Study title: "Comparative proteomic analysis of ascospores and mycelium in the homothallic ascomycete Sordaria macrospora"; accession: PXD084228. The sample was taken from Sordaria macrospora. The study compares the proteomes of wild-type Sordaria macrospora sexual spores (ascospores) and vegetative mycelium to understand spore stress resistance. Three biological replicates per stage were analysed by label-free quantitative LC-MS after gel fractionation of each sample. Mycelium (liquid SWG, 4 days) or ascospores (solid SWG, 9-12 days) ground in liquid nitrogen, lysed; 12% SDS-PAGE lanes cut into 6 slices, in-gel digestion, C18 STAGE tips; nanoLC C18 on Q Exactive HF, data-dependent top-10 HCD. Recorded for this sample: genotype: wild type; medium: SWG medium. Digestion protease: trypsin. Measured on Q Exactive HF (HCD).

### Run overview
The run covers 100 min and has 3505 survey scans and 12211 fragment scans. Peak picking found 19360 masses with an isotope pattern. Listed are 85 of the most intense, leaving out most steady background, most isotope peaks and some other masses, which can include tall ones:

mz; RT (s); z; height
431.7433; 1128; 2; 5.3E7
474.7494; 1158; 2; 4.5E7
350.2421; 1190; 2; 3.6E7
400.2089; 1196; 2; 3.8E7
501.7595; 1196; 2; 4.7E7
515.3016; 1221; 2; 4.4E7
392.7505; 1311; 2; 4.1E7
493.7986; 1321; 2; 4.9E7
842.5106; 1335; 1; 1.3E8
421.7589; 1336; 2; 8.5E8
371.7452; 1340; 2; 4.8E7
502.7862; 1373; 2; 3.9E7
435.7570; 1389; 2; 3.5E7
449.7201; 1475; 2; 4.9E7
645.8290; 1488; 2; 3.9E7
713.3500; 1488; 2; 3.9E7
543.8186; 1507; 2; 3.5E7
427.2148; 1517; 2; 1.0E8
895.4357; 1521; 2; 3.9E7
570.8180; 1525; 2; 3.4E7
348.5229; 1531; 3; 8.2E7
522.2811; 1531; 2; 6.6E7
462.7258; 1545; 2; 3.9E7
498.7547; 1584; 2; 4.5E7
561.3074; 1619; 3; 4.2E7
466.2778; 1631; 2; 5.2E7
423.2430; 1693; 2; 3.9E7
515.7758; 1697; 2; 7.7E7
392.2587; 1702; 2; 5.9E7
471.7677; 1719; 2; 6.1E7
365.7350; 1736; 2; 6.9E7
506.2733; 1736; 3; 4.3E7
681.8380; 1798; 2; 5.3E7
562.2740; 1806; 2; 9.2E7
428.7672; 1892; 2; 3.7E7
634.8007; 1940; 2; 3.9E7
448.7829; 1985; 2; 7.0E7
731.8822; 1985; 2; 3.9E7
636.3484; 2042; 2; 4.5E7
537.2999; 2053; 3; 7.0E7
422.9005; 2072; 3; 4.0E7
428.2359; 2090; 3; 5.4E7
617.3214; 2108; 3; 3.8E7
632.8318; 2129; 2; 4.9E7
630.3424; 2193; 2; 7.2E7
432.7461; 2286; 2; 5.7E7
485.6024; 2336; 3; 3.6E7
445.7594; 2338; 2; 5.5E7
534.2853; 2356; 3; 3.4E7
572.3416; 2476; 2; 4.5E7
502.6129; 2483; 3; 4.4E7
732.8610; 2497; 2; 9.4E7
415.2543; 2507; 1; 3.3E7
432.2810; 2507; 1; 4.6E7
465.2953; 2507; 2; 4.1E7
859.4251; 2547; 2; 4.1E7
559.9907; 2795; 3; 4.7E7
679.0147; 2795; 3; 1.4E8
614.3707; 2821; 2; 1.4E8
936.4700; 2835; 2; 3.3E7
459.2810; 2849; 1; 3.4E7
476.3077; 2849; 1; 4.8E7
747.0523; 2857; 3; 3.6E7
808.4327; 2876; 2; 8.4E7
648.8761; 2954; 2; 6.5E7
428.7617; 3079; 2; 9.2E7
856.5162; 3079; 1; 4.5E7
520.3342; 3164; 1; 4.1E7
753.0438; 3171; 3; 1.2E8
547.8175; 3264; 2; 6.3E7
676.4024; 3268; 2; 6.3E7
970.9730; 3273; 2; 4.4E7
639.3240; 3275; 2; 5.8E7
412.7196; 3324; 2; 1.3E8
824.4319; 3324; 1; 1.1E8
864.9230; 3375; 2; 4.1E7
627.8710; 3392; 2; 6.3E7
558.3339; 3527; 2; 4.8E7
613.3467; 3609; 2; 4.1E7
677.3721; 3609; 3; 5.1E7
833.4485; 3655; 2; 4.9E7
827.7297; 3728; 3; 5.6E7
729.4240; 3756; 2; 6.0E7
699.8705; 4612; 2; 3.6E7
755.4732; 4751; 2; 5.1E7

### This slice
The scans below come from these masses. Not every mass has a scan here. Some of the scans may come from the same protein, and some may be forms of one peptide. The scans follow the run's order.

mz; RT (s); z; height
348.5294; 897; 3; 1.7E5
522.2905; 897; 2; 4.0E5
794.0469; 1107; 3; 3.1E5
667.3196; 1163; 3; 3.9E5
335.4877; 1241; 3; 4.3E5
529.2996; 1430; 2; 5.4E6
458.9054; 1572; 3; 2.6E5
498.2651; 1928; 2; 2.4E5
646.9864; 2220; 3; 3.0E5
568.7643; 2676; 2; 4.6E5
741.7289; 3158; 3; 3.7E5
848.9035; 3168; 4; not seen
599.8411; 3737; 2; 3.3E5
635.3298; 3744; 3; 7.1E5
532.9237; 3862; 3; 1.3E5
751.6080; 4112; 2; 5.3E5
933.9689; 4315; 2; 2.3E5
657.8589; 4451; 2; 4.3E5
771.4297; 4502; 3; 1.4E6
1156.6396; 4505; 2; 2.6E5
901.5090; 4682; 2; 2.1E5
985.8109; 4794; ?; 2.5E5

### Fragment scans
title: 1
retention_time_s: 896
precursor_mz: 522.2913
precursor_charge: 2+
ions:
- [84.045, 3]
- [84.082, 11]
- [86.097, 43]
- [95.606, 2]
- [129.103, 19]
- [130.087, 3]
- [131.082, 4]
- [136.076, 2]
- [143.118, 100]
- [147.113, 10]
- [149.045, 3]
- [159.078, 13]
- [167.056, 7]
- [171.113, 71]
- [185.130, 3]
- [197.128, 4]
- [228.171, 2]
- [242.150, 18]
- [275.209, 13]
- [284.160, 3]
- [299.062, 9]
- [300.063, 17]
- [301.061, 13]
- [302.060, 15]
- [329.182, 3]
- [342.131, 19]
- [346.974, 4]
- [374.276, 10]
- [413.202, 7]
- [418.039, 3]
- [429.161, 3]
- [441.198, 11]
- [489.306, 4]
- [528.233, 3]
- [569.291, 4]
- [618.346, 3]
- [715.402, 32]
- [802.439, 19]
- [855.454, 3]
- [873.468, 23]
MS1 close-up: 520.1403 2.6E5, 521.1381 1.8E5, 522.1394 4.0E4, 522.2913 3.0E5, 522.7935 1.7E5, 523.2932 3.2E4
Fragment ions: y1 +K at 147.113 | y2 +K at 275.209 | y3 +V at 374.276 | y4 +D at 489.306 | y5 +E at 618.346 | y6 +P at 715.402 | y7 +S at 802.439 | y8 +A at 873.468 | b2 +GL at 171.113 | b3 +A at 242.150 | b4 +S at 329.182 | y1-H2O at 129.103 | y1-NH3 at 130.087 | y8-H2O at 855.454 | a2 at 143.118 | int. AS-CO at 131.082 | int. AS at 159.078 | int. LA at 185.130 | int. VK at 228.171 | int. PED at 342.131 | int. SPED at 429.161 | int. PEDV at 441.198 | int. PEDVK at 569.291 | imm. E-H2O at 84.045 | imm. K-NH3 at 84.082 | imm. L/I at 86.097
Leading candidate: GLASPEDVKK, 99%

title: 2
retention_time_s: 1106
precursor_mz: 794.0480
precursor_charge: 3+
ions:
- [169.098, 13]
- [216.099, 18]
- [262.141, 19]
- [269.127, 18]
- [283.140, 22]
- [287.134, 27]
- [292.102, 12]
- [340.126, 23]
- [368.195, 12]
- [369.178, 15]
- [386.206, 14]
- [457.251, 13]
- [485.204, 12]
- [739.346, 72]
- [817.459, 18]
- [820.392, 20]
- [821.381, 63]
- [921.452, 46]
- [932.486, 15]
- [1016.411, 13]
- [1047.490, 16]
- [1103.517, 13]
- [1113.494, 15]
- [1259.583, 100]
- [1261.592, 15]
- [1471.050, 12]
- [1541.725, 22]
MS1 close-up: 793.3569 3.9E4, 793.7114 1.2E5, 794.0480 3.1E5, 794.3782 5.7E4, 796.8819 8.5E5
Fragment ions: y2 +DK at 262.141 | y7 at 817.459 | y8 +D at 932.486 | y9 +D at 1047.490 | y11 +PD at 1259.583 | y14 +PAN at 1541.725 | b2 +QS at 216.099 | b3 +A at 287.134 | b4 +V at 386.206 | b3-H2O at 269.127 | b4-H2O at 368.195 | b4-NH3 at 369.178 | b8-H2O at 820.392 | b8-NH3 at 821.381 | b11-NH3 at 1103.517 | int. PA at 169.098 | int. PAN at 283.140 | int. HSD at 340.126
Leading candidate: QSAVLHSDPANPDDDGRTQLDK selected as M+1, 90%

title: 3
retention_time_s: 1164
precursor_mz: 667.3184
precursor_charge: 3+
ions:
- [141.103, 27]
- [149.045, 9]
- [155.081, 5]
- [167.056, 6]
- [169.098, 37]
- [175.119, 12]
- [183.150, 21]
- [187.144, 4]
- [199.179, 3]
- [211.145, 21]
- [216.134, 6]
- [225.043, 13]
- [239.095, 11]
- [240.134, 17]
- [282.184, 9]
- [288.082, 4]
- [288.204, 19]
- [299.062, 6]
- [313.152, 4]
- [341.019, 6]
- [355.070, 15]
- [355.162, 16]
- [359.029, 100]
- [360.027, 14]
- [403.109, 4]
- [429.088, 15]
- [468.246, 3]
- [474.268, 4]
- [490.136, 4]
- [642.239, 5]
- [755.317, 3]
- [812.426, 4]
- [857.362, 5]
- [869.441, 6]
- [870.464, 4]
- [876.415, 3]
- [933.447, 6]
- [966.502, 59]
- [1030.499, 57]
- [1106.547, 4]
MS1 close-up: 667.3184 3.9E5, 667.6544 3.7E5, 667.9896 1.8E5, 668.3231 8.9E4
Fragment ions: y1 +R at 175.119 | y2 +L at 288.204 | y4 +GE at 474.268 | y8 at 876.415 | y9 +G at 933.447 | y10 +P at 1030.499 | b2 +LP at 211.145 | b3 +A at 282.184 | b5 +AD at 468.246 | b8 +GDD at 755.317 | y8-CH4SO at 812.426 | y10-CH4SO at 966.502 | a2 at 183.150 | int. PAA at 240.134 | int. DGD at 288.082 | int. GPSA at 313.152 | int. PAAD at 355.162 | int. DGDD at 403.109
Leading candidate: LPAADGDDSKPGPSAM[Oxidation]GELR, 99%

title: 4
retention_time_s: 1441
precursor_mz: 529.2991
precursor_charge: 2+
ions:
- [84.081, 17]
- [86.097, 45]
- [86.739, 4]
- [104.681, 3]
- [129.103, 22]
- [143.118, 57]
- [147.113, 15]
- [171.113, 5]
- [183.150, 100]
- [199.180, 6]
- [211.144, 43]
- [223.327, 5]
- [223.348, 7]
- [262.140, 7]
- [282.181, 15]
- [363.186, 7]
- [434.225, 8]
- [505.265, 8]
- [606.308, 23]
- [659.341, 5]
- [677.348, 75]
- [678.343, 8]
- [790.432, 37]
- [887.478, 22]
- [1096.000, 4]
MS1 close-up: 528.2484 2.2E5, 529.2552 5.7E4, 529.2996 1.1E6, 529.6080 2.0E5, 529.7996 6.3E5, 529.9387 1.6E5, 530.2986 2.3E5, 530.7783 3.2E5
Fragment ions: y1 +K at 147.113 | y2 +D at 262.140 | y3 +T at 363.186 | y4 +A at 434.225 | y5 +A at 505.265 | y6 +T at 606.308 | y7 +A at 677.348 | y8 +L at 790.432 | y9 +P at 887.478 | b2 +GI at 171.113 | y1-H2O at 129.103 | y7-H2O at 659.341 | a2 at 143.118 | int. IP-CO at 183.150 | int. IP at 211.144 | int. PLA at 282.181 | imm. K-NH3 at 84.081 | imm. L/I at 86.097
Leading candidate: GIPLATAATDK, 99%

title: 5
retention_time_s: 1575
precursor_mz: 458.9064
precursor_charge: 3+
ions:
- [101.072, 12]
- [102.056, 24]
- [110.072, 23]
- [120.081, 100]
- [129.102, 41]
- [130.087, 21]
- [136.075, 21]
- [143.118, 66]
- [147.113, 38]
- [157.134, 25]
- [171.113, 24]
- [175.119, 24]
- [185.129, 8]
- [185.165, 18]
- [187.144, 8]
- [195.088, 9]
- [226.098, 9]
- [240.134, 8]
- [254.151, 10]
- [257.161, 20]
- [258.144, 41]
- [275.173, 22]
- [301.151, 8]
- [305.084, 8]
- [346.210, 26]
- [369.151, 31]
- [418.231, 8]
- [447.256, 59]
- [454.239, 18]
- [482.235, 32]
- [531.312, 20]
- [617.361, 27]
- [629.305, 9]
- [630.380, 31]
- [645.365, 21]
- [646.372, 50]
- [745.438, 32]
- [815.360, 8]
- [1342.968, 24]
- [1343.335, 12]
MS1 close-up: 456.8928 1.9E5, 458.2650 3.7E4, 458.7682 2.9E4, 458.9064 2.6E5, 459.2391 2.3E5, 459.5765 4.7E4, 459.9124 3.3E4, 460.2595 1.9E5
Fragment ions: y1 +K at 147.113 | y2 +Q at 275.173 | y3 +A at 346.210 | y4 +T at 447.256 | y6 +GL at 617.361 | b4 at 369.151 | b5 +L at 482.235 | b6 +F at 629.305 | b8 +EG at 815.360 | y1-H2O at 129.102 | y1-NH3 at 130.087 | y2-H2O at 257.161 | y2-NH3 at 258.144 | a5 at 454.239 | int. GL-CO at 143.118 | int. GL at 171.113 | int. HG at 195.088 | int. TAQ at 301.151 | imm. Q at 101.072 | imm. E at 102.056 | imm. H at 110.072 | imm. F at 120.081
Leading candidate: SSHGLFEGLTAQK, 99%

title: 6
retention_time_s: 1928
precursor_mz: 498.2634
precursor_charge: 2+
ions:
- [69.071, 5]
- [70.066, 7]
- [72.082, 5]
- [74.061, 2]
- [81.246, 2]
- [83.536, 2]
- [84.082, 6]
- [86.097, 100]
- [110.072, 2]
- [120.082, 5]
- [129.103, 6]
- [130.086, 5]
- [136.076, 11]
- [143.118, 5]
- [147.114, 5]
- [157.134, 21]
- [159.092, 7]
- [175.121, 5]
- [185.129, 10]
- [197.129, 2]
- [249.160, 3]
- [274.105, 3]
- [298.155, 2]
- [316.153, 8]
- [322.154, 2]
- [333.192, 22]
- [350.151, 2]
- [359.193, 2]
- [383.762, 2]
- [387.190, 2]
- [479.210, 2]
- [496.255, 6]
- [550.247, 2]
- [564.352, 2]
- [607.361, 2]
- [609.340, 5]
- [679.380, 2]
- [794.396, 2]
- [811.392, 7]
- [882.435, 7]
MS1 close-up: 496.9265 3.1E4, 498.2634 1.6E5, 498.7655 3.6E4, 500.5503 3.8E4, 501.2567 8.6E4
Fragment ions: y1 +K at 147.114 | y2 +W at 333.192 | y3 +Y at 496.255 | y4 +L at 609.340 | y6 +SD at 811.392 | y7 +A at 882.435 | b2 +IA at 185.129 | b4 +SD at 387.190 | y1-H2O at 129.103 | y1-NH3 at 130.086 | a2 at 157.134 | a4 at 359.193 | int. ASD at 274.105 | int. YW-CO at 322.154 | int. YW at 350.151 | int. SDLY at 479.210 | imm. K-NH3 at 84.082 | imm. L/I at 86.097 | imm. Y at 136.076 | imm. W at 159.092
Leading candidate: IASDLYWK, 99%

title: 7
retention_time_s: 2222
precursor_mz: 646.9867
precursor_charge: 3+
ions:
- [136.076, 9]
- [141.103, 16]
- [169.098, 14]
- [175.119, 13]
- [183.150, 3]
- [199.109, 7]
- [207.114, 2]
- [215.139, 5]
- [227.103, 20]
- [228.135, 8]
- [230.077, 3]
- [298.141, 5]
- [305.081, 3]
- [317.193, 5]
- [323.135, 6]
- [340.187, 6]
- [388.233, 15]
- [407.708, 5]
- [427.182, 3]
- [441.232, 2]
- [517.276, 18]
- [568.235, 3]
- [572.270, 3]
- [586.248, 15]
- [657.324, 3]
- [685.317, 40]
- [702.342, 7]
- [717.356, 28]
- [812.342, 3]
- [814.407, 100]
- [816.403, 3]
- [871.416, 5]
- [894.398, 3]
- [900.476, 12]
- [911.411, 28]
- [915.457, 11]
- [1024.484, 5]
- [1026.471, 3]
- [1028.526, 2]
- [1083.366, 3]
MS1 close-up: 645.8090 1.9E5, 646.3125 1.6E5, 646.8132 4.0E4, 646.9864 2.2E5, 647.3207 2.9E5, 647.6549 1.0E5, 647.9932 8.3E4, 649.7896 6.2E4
Fragment ions: y1 +R at 175.119 | y3 +AA at 317.193 | y4 +A at 388.233 | y5 +E at 517.276 | y7 +AE at 717.356 | y8 +P at 814.407 | y8++ at 407.708 | y9 +T at 915.457 | b5 at 586.248 | b6 +V at 685.317 | b8 +PE at 911.411 | b5-H2O at 568.235 | a6 at 657.324 | int. PA-CO at 141.103 | int. PA at 169.098 | int. TP at 199.109 | int. LT at 215.139 | int. PE at 227.103 | int. DN at 230.077 | int. PAE at 298.141 | int. PEL at 340.187 | int. PAEE at 427.182
Leading candidate: [Acetyl]-ADNKDVPELTPAEEAAAR, 99%

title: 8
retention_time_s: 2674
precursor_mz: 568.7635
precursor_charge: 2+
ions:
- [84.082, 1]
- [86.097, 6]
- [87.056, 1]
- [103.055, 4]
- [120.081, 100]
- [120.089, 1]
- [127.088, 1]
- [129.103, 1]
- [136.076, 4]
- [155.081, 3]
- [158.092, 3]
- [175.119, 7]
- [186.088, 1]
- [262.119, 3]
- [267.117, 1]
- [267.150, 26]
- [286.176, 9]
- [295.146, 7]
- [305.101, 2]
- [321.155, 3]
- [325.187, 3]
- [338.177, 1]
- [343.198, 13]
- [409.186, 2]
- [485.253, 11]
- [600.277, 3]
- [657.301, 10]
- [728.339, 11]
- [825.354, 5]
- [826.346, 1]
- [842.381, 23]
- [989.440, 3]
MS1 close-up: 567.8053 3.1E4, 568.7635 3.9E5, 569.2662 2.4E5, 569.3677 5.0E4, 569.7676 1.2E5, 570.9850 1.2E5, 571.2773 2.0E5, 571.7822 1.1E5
Fragment ions: y1 +R at 175.119 | y2 +Y at 338.177 | y3 +F at 485.253 | y4 +D at 600.277 | y5 +G at 657.301 | y6 +A at 728.339 | y7 +N at 842.381 | y8 +F at 989.440 | b2 +FF at 295.146 | b3 +N at 409.186 | y1-NH3 at 158.092 | y2-NH3 at 321.155 | y7-NH3 at 825.354 | a2 at 267.150 | int. NA at 186.088 | int. FN at 262.119 | imm. N at 87.056 | imm. F at 120.081 | imm. Y at 136.076
Leading candidate: FFNAGDFYR, 99%

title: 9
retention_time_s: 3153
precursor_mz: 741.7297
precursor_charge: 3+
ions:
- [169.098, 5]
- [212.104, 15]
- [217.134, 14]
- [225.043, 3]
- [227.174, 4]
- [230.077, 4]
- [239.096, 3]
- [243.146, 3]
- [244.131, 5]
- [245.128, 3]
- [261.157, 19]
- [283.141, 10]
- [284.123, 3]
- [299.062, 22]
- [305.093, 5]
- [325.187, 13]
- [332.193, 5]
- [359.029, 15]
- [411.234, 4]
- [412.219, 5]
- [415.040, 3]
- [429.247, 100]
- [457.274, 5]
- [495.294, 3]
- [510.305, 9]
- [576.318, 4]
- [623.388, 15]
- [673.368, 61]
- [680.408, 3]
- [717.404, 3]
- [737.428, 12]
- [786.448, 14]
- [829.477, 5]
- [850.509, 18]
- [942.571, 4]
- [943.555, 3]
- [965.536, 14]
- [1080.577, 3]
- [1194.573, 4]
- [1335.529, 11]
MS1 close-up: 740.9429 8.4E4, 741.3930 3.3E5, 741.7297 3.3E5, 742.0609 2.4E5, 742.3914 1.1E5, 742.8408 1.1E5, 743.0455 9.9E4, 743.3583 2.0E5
Fragment ions: y2 +NK at 261.157 | y3 +A at 332.193 | y4 +P at 429.247 | y5 +F at 576.318 | y6 +P at 673.368 | y7 +L at 786.448 | b5 at 510.305 | b6 +L at 623.388 | b7 +G at 680.408 | b8 +G at 737.428 | b9 +I at 850.509 | b10 +D at 965.536 | y2-H2O at 243.146 | y2-NH3 at 244.131 | y4-H2O at 411.234 | y4-NH3 at 412.219 | b2-NH3 at 169.098 | int. PN at 212.104 | int. PF-CO at 217.134 | int. LL at 227.174 | int. DN at 230.077 | int. PF at 245.128 | int. PAN at 283.141 | int. PNL at 325.187 | int. PNLLG at 495.294
Leading candidate: KGPNLLGGIDNDGNALPFPANK selected as M+1, 90%; or KGPNLLGGIDN[Deamidated]DGNALPFPANK, 5%
The extra dalton could be deamidation or an isotope peak.

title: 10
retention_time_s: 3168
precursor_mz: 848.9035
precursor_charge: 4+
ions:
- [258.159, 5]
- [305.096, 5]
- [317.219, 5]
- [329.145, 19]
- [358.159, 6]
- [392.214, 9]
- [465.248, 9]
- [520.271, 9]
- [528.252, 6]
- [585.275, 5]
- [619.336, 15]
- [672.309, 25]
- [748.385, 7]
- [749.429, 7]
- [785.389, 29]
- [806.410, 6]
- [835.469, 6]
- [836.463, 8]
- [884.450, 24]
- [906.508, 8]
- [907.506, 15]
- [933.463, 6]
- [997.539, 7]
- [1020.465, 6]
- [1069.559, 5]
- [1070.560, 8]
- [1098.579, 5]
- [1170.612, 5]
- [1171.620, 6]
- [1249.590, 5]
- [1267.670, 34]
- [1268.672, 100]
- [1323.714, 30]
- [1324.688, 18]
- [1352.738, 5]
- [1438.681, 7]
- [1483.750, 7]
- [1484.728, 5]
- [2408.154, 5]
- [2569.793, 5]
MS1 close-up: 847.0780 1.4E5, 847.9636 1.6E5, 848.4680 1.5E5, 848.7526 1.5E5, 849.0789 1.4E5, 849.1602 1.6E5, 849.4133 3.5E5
Fragment ions: y9 at 1069.559 | y12 +PAS at 1324.688 | b5 at 585.275 | b6 +S at 672.309 | b7 +I at 785.389 | y19-NH3++ at 1020.465 | y9 M+1 at 1070.560
Leading candidate: NERNASISSTSSTGSDRLM[Oxidation]GPASAVTEYPHPR selected as M+1, 60%; or KDIENQYETQITQIEHEVSSSGQEVQSSAK, 15%
Different peptides fit this precursor.

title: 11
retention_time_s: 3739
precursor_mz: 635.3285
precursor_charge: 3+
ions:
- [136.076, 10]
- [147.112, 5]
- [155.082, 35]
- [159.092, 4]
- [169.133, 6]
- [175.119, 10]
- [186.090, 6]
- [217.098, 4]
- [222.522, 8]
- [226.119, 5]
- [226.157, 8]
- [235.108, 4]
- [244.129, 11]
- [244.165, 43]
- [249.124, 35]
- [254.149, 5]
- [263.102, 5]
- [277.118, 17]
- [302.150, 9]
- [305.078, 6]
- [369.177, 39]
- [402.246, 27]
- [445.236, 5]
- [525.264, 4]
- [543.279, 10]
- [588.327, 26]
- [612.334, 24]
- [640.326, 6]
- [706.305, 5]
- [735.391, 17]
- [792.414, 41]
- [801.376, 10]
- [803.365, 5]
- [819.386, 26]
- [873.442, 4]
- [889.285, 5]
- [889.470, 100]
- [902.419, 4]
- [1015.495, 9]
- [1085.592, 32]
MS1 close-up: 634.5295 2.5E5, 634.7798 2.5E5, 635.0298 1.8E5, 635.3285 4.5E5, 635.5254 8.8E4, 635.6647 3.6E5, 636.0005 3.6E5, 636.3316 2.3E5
Fragment ions: y1 +R at 175.119 | y4 +GGL at 402.246 | y5 +W at 588.327 | y6 +F at 735.391 | y7 +G at 792.414 | y8 +P at 889.470 | y8++ at 445.236 | y10 +PV at 1085.592 | b2 +FE at 277.118 | b6 at 706.305 | b7 +I at 819.386 | b9 +PV at 1015.495 | b7-H2O at 801.376 | a2 at 249.124 | int. PG at 155.082 | int. DK at 244.129 | int. VPG at 254.149 | int. PGF at 302.150 | imm. W at 159.092
Leading candidate: FEGEDKIPVPGFWGGLR, 99%

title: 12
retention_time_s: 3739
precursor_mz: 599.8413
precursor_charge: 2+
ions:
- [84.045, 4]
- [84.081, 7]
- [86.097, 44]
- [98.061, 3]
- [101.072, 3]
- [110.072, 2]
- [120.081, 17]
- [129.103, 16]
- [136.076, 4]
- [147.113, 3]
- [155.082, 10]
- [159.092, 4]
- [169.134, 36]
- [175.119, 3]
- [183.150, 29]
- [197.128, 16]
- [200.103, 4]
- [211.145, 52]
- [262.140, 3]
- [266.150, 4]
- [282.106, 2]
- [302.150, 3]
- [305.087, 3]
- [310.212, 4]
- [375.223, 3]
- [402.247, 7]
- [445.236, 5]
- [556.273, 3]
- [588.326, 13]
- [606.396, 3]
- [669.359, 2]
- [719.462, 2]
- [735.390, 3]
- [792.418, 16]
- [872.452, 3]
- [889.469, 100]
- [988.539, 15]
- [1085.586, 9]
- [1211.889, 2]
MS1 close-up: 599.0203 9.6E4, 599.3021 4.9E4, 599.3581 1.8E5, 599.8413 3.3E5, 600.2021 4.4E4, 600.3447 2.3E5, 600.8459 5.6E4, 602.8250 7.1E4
Relative to scan 11, the neutral mass is about 705.30 Da lighter. Recurring here: that scan's y1, y4, y5, y6, y7, y8, y8++ and y10.
Fragment ions: y1 +R at 175.119 | y4 +GGL at 402.247 | y5 +W at 588.326 | y6 +F at 735.390 | y7 +G at 792.418 | y8 +P at 889.469 | y8++ at 445.236 | y9 +V at 988.539 | y10 +P at 1085.586 | b2 +IP at 211.145 | b3 +V at 310.212 | y8-NH3 at 872.452 | a2 at 183.150 | int. PG at 155.082 | int. PV-CO at 169.134 | int. PV at 197.128 | int. PGF at 302.150 | imm. L/I at 86.097 | imm. F at 120.081 | imm. W at 159.092
Leading candidate: IPVPGFWGGLR, 99%

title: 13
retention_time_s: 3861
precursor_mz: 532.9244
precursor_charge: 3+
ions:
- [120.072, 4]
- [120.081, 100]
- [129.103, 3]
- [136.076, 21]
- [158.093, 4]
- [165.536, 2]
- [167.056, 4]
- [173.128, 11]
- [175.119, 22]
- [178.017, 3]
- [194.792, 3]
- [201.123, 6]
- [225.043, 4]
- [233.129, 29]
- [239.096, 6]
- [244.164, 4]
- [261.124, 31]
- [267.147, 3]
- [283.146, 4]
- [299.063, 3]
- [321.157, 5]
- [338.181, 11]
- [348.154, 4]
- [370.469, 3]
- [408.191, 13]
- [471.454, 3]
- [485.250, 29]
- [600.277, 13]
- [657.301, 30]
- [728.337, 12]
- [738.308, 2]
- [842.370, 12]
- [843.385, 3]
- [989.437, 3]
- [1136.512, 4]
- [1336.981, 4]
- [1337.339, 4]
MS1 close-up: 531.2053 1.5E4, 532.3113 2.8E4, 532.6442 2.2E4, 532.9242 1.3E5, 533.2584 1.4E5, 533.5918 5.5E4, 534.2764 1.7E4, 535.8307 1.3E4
Against scan 8, the neutral mass is about 460.24 Da heavier. Shared peaks include that scan's y1, y2, y3, y4, y5, y6, y7 and y8.
Fragment ions: y1 +R at 175.119 | y2 +Y at 338.181 | y3 +F at 485.250 | y4 +D at 600.277 | y5 +G at 657.301 | y6 +A at 728.337 | y7 +N at 842.370 | y8 +F at 989.437 | y9 +F at 1136.512 | b2 +IS at 201.123 | y1-NH3 at 158.093 | y2-NH3 at 321.157 | a2 at 173.128 | int. PY-CO at 233.129 | int. PY at 261.124 | int. SPY at 348.154 | int. PYF at 408.191 | imm. F at 120.081 | imm. Y at 136.076
Leading candidate: ISPYFFNAGDFYR, 99%

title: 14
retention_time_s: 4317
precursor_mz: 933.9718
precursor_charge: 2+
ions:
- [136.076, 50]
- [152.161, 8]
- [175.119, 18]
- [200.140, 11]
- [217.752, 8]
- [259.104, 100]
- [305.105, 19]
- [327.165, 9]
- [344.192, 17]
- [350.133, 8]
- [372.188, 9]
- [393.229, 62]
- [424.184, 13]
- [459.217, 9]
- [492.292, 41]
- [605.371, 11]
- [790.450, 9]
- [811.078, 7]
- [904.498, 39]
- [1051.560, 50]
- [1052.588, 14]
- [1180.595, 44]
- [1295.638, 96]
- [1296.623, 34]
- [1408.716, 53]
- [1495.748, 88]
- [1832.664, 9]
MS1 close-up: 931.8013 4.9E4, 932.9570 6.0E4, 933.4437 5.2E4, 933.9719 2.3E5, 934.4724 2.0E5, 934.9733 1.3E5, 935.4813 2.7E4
Fragment ions: y1 +R at 175.119 | y3 +AF at 393.229 | y4 +V at 492.292 | y5 +L at 605.371 | y7 +NA at 790.450 | y8 +N at 904.498 | y9 +F at 1051.560 | y10 +E at 1180.595 | y11 +D at 1295.638 | y12 +L at 1408.716 | y13 +S at 1495.748 | b3 +SGN at 259.104 | b4 +I at 372.188 | b5 +S at 459.217 | a4 at 344.192
Leading candidate: SGNISLDEFNNALVAFR, 99%

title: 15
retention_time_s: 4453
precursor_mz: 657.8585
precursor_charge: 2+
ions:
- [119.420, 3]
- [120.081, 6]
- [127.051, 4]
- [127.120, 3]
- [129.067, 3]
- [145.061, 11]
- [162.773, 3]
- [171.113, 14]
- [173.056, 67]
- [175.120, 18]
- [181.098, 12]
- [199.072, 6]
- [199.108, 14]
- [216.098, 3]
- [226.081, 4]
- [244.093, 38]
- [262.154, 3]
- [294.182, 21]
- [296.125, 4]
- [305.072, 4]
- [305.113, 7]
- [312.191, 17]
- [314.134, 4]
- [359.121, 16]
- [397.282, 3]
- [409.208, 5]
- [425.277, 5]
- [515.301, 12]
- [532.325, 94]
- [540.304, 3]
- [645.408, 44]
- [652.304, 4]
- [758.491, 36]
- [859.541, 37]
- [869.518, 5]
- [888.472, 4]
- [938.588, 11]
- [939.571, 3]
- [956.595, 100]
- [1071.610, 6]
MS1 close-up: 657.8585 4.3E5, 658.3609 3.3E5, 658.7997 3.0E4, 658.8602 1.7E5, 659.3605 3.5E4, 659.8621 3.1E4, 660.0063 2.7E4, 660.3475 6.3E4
Fragment ions: y1 +R at 175.120 | y4 +PLF at 532.325 | y5 +L at 645.408 | y6 +L at 758.491 | y7 +T at 859.541 | y8 +P at 956.595 | b2 +DG at 173.056 | b3 +A at 244.093 | b4 +D at 359.121 | y4-NH3 at 515.301 | y8-H2O at 938.588 | y8-NH3 at 939.571 | b3-H2O at 226.081 | a2 at 145.061 | a3 at 216.098 | int. GA at 129.067 | int. PT-CO at 171.113 | int. PT-H2O at 181.098 | int. PT at 199.108 | int. PTL-H2O at 294.182 | int. DPT-H2O at 296.125 | int. PTL at 312.191 | int. DPT at 314.134 | int. PTLL at 425.277 | imm. F at 120.081
Leading candidate: DGADPTLLPLFR, 99%

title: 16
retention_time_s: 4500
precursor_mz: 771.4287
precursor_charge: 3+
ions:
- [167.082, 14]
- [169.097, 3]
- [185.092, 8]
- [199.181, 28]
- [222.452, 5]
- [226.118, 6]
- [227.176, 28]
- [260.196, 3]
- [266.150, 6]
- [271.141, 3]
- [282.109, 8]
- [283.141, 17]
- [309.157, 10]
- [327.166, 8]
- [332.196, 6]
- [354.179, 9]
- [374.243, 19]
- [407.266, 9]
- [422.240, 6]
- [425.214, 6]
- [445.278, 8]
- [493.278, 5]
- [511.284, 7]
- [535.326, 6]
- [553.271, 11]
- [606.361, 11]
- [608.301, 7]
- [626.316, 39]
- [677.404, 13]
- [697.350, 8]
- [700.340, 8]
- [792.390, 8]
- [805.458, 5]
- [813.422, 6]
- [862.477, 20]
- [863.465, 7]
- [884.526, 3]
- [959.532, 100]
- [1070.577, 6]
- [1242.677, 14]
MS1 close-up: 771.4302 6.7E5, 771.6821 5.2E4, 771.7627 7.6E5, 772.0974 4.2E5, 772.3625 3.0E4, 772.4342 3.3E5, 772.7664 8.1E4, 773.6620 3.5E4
Fragment ions: y2 +LK at 260.196 | y3 +F at 407.266 | y4 +Q at 535.326 | y5 +A at 606.361 | y6 +A at 677.404 | y7 +Q at 805.458 | y8 +G at 862.477 | y9 +P at 959.532 | y12 +PSV at 1242.677 | b2 +LI at 227.176 | b3 +F at 374.243 | b4 +A at 445.278 | b9 at 884.526 | b11 +AD at 1070.577 | y16-NH3++ at 813.422 | a2 at 199.181 | int. PS-H2O at 167.082 | int. AP at 169.097 | int. PS at 185.092 | int. PAG at 226.118 | int. QAA at 271.141 | int. PGQ at 283.141 | int. PAGT at 327.166 | int. IFA at 332.196 | int. PGQA at 354.179 | int. PGQAA at 425.214 | int. PAGTLA at 511.284 | int. PGQAAQ at 553.271
Leading candidate: LIFAPAGTLADPSVPGQAAQFLK, 99%

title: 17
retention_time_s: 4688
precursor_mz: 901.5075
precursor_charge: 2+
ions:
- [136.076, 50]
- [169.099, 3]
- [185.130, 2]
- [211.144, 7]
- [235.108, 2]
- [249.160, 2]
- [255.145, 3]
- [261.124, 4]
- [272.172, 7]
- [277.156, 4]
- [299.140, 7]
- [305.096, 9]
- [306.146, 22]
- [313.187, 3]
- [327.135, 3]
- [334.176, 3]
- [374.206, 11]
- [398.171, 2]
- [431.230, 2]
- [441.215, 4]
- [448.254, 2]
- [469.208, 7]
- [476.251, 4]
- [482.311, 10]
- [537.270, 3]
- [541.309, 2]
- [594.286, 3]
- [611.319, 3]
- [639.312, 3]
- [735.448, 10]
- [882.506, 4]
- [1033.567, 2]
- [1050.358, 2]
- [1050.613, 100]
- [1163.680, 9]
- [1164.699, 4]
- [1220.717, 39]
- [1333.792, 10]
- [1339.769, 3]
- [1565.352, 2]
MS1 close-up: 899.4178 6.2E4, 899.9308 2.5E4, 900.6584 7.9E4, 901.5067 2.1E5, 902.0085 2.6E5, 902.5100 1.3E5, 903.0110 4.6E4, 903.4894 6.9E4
Fragment ions: y2 +PR at 272.172 | y4 +PL at 482.311 | y7 +GPV at 735.448 | y8 +F at 882.506 | y10 +PA at 1050.613 | y11 +L at 1163.680 | y12 +G at 1220.717 | y13 +L at 1333.792 | b3 +AAY at 306.146 | b4 +Y at 469.208 | b6 +LG at 639.312 | y2-NH3 at 255.145 | y10-NH3 at 1033.567 | a4 at 441.215 | a6 at 611.319 | int. PA at 169.099 | int. LP at 211.144 | int. AY at 235.108 | int. YL-CO at 249.160 | int. YL at 277.156 | int. YY-CO at 299.140 | int. YY at 327.135 | int. YLG at 334.176 | int. AYY at 398.171 | imm. Y at 136.076
Leading candidate: AAYYLGLPAFGPVPLPR, 99%

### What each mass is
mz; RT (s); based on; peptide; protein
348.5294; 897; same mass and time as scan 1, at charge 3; GLASPEDVKK; URA5
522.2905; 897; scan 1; GLASPEDVKK; URA5
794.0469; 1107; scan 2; QSAVLHSDPANPDDDGRTQLDK selected as M+1; pyridoxal 5'-phosphate synthase (A0A8S8ZPP2)
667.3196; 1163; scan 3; LPAADGDDSKPGPSAM[Oxidation]GELR; a variant or close relative of URA5
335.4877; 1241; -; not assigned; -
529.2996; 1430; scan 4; GIPLATAATDK; URA5
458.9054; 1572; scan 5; SSHGLFEGLTAQK; Conidiation-specific expression protein (A0A8S8ZHG7)
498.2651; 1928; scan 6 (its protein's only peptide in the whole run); IASDLYWK; Uncharacterized protein (A0A8S8ZYR2) (rests on one peptide)
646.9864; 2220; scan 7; [Acetyl]-ADNKDVPELTPAEEAAAR; Nuclear movement protein nudC (A0A8S8ZL94)
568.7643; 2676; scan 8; FFNAGDFYR; URA5
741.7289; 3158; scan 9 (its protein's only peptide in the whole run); KGPNLLGGIDNDGNALPFPANK selected as M+1; Ribosomal protein S35, mitochondrial (A0A8S8ZPT9) (rests on one peptide)
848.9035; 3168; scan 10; NERNASISSTSSTGSDRLM[Oxidation]GPASAVTEYPHPR selected as M+1 (uncertain); Conidiation-specific expression protein (A0A8S8ZHG7), if the peptide is right
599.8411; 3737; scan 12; IPVPGFWGGLR; pyridoxal 5'-phosphate synthase (A0A8S8ZPP2)
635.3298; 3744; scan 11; FEGEDKIPVPGFWGGLR; pyridoxal 5'-phosphate synthase (A0A8S8ZPP2)
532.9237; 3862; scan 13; ISPYFFNAGDFYR; URA5
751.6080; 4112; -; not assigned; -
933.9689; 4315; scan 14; SGNISLDEFNNALVAFR; EF-hand domain-containing protein (A0A8S9A3X5)
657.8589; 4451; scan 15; DGADPTLLPLFR; EF-hand domain-containing protein (A0A8S9A3X5)
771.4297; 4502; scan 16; LIFAPAGTLADPSVPGQAAQFLK; pyridoxal 5'-phosphate synthase (A0A8S8ZPP2)
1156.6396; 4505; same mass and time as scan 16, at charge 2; LIFAPAGTLADPSVPGQAAQFLK; pyridoxal 5'-phosphate synthase (A0A8S8ZPP2)
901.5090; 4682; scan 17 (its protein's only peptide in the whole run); AAYYLGLPAFGPVPLPR; Small ribosomal subunit protein uS10m (A0A8S8ZKK1) (rests on one peptide)
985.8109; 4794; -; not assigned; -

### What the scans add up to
- Scans 1, 3, 4, 8 and 13: 5 peptides of Orotate phosphoribosyltransferase (URA5, P18904) or of its close relatives.
- Scans 2, 11, 12 and 16: 4 peptides of pyridoxal 5'-phosphate synthase (SMACR_00947, A0A8S8ZPP2). These scans cover residues 44-66, 210-231 and 240-256 of its 297 residues.
- Scans 14 and 15: 2 peptides of EF-hand domain-containing protein (SMACR_04280, A0A8S9A3X5). These scans cover residues 149-160 and 234-250 of its 319 residues.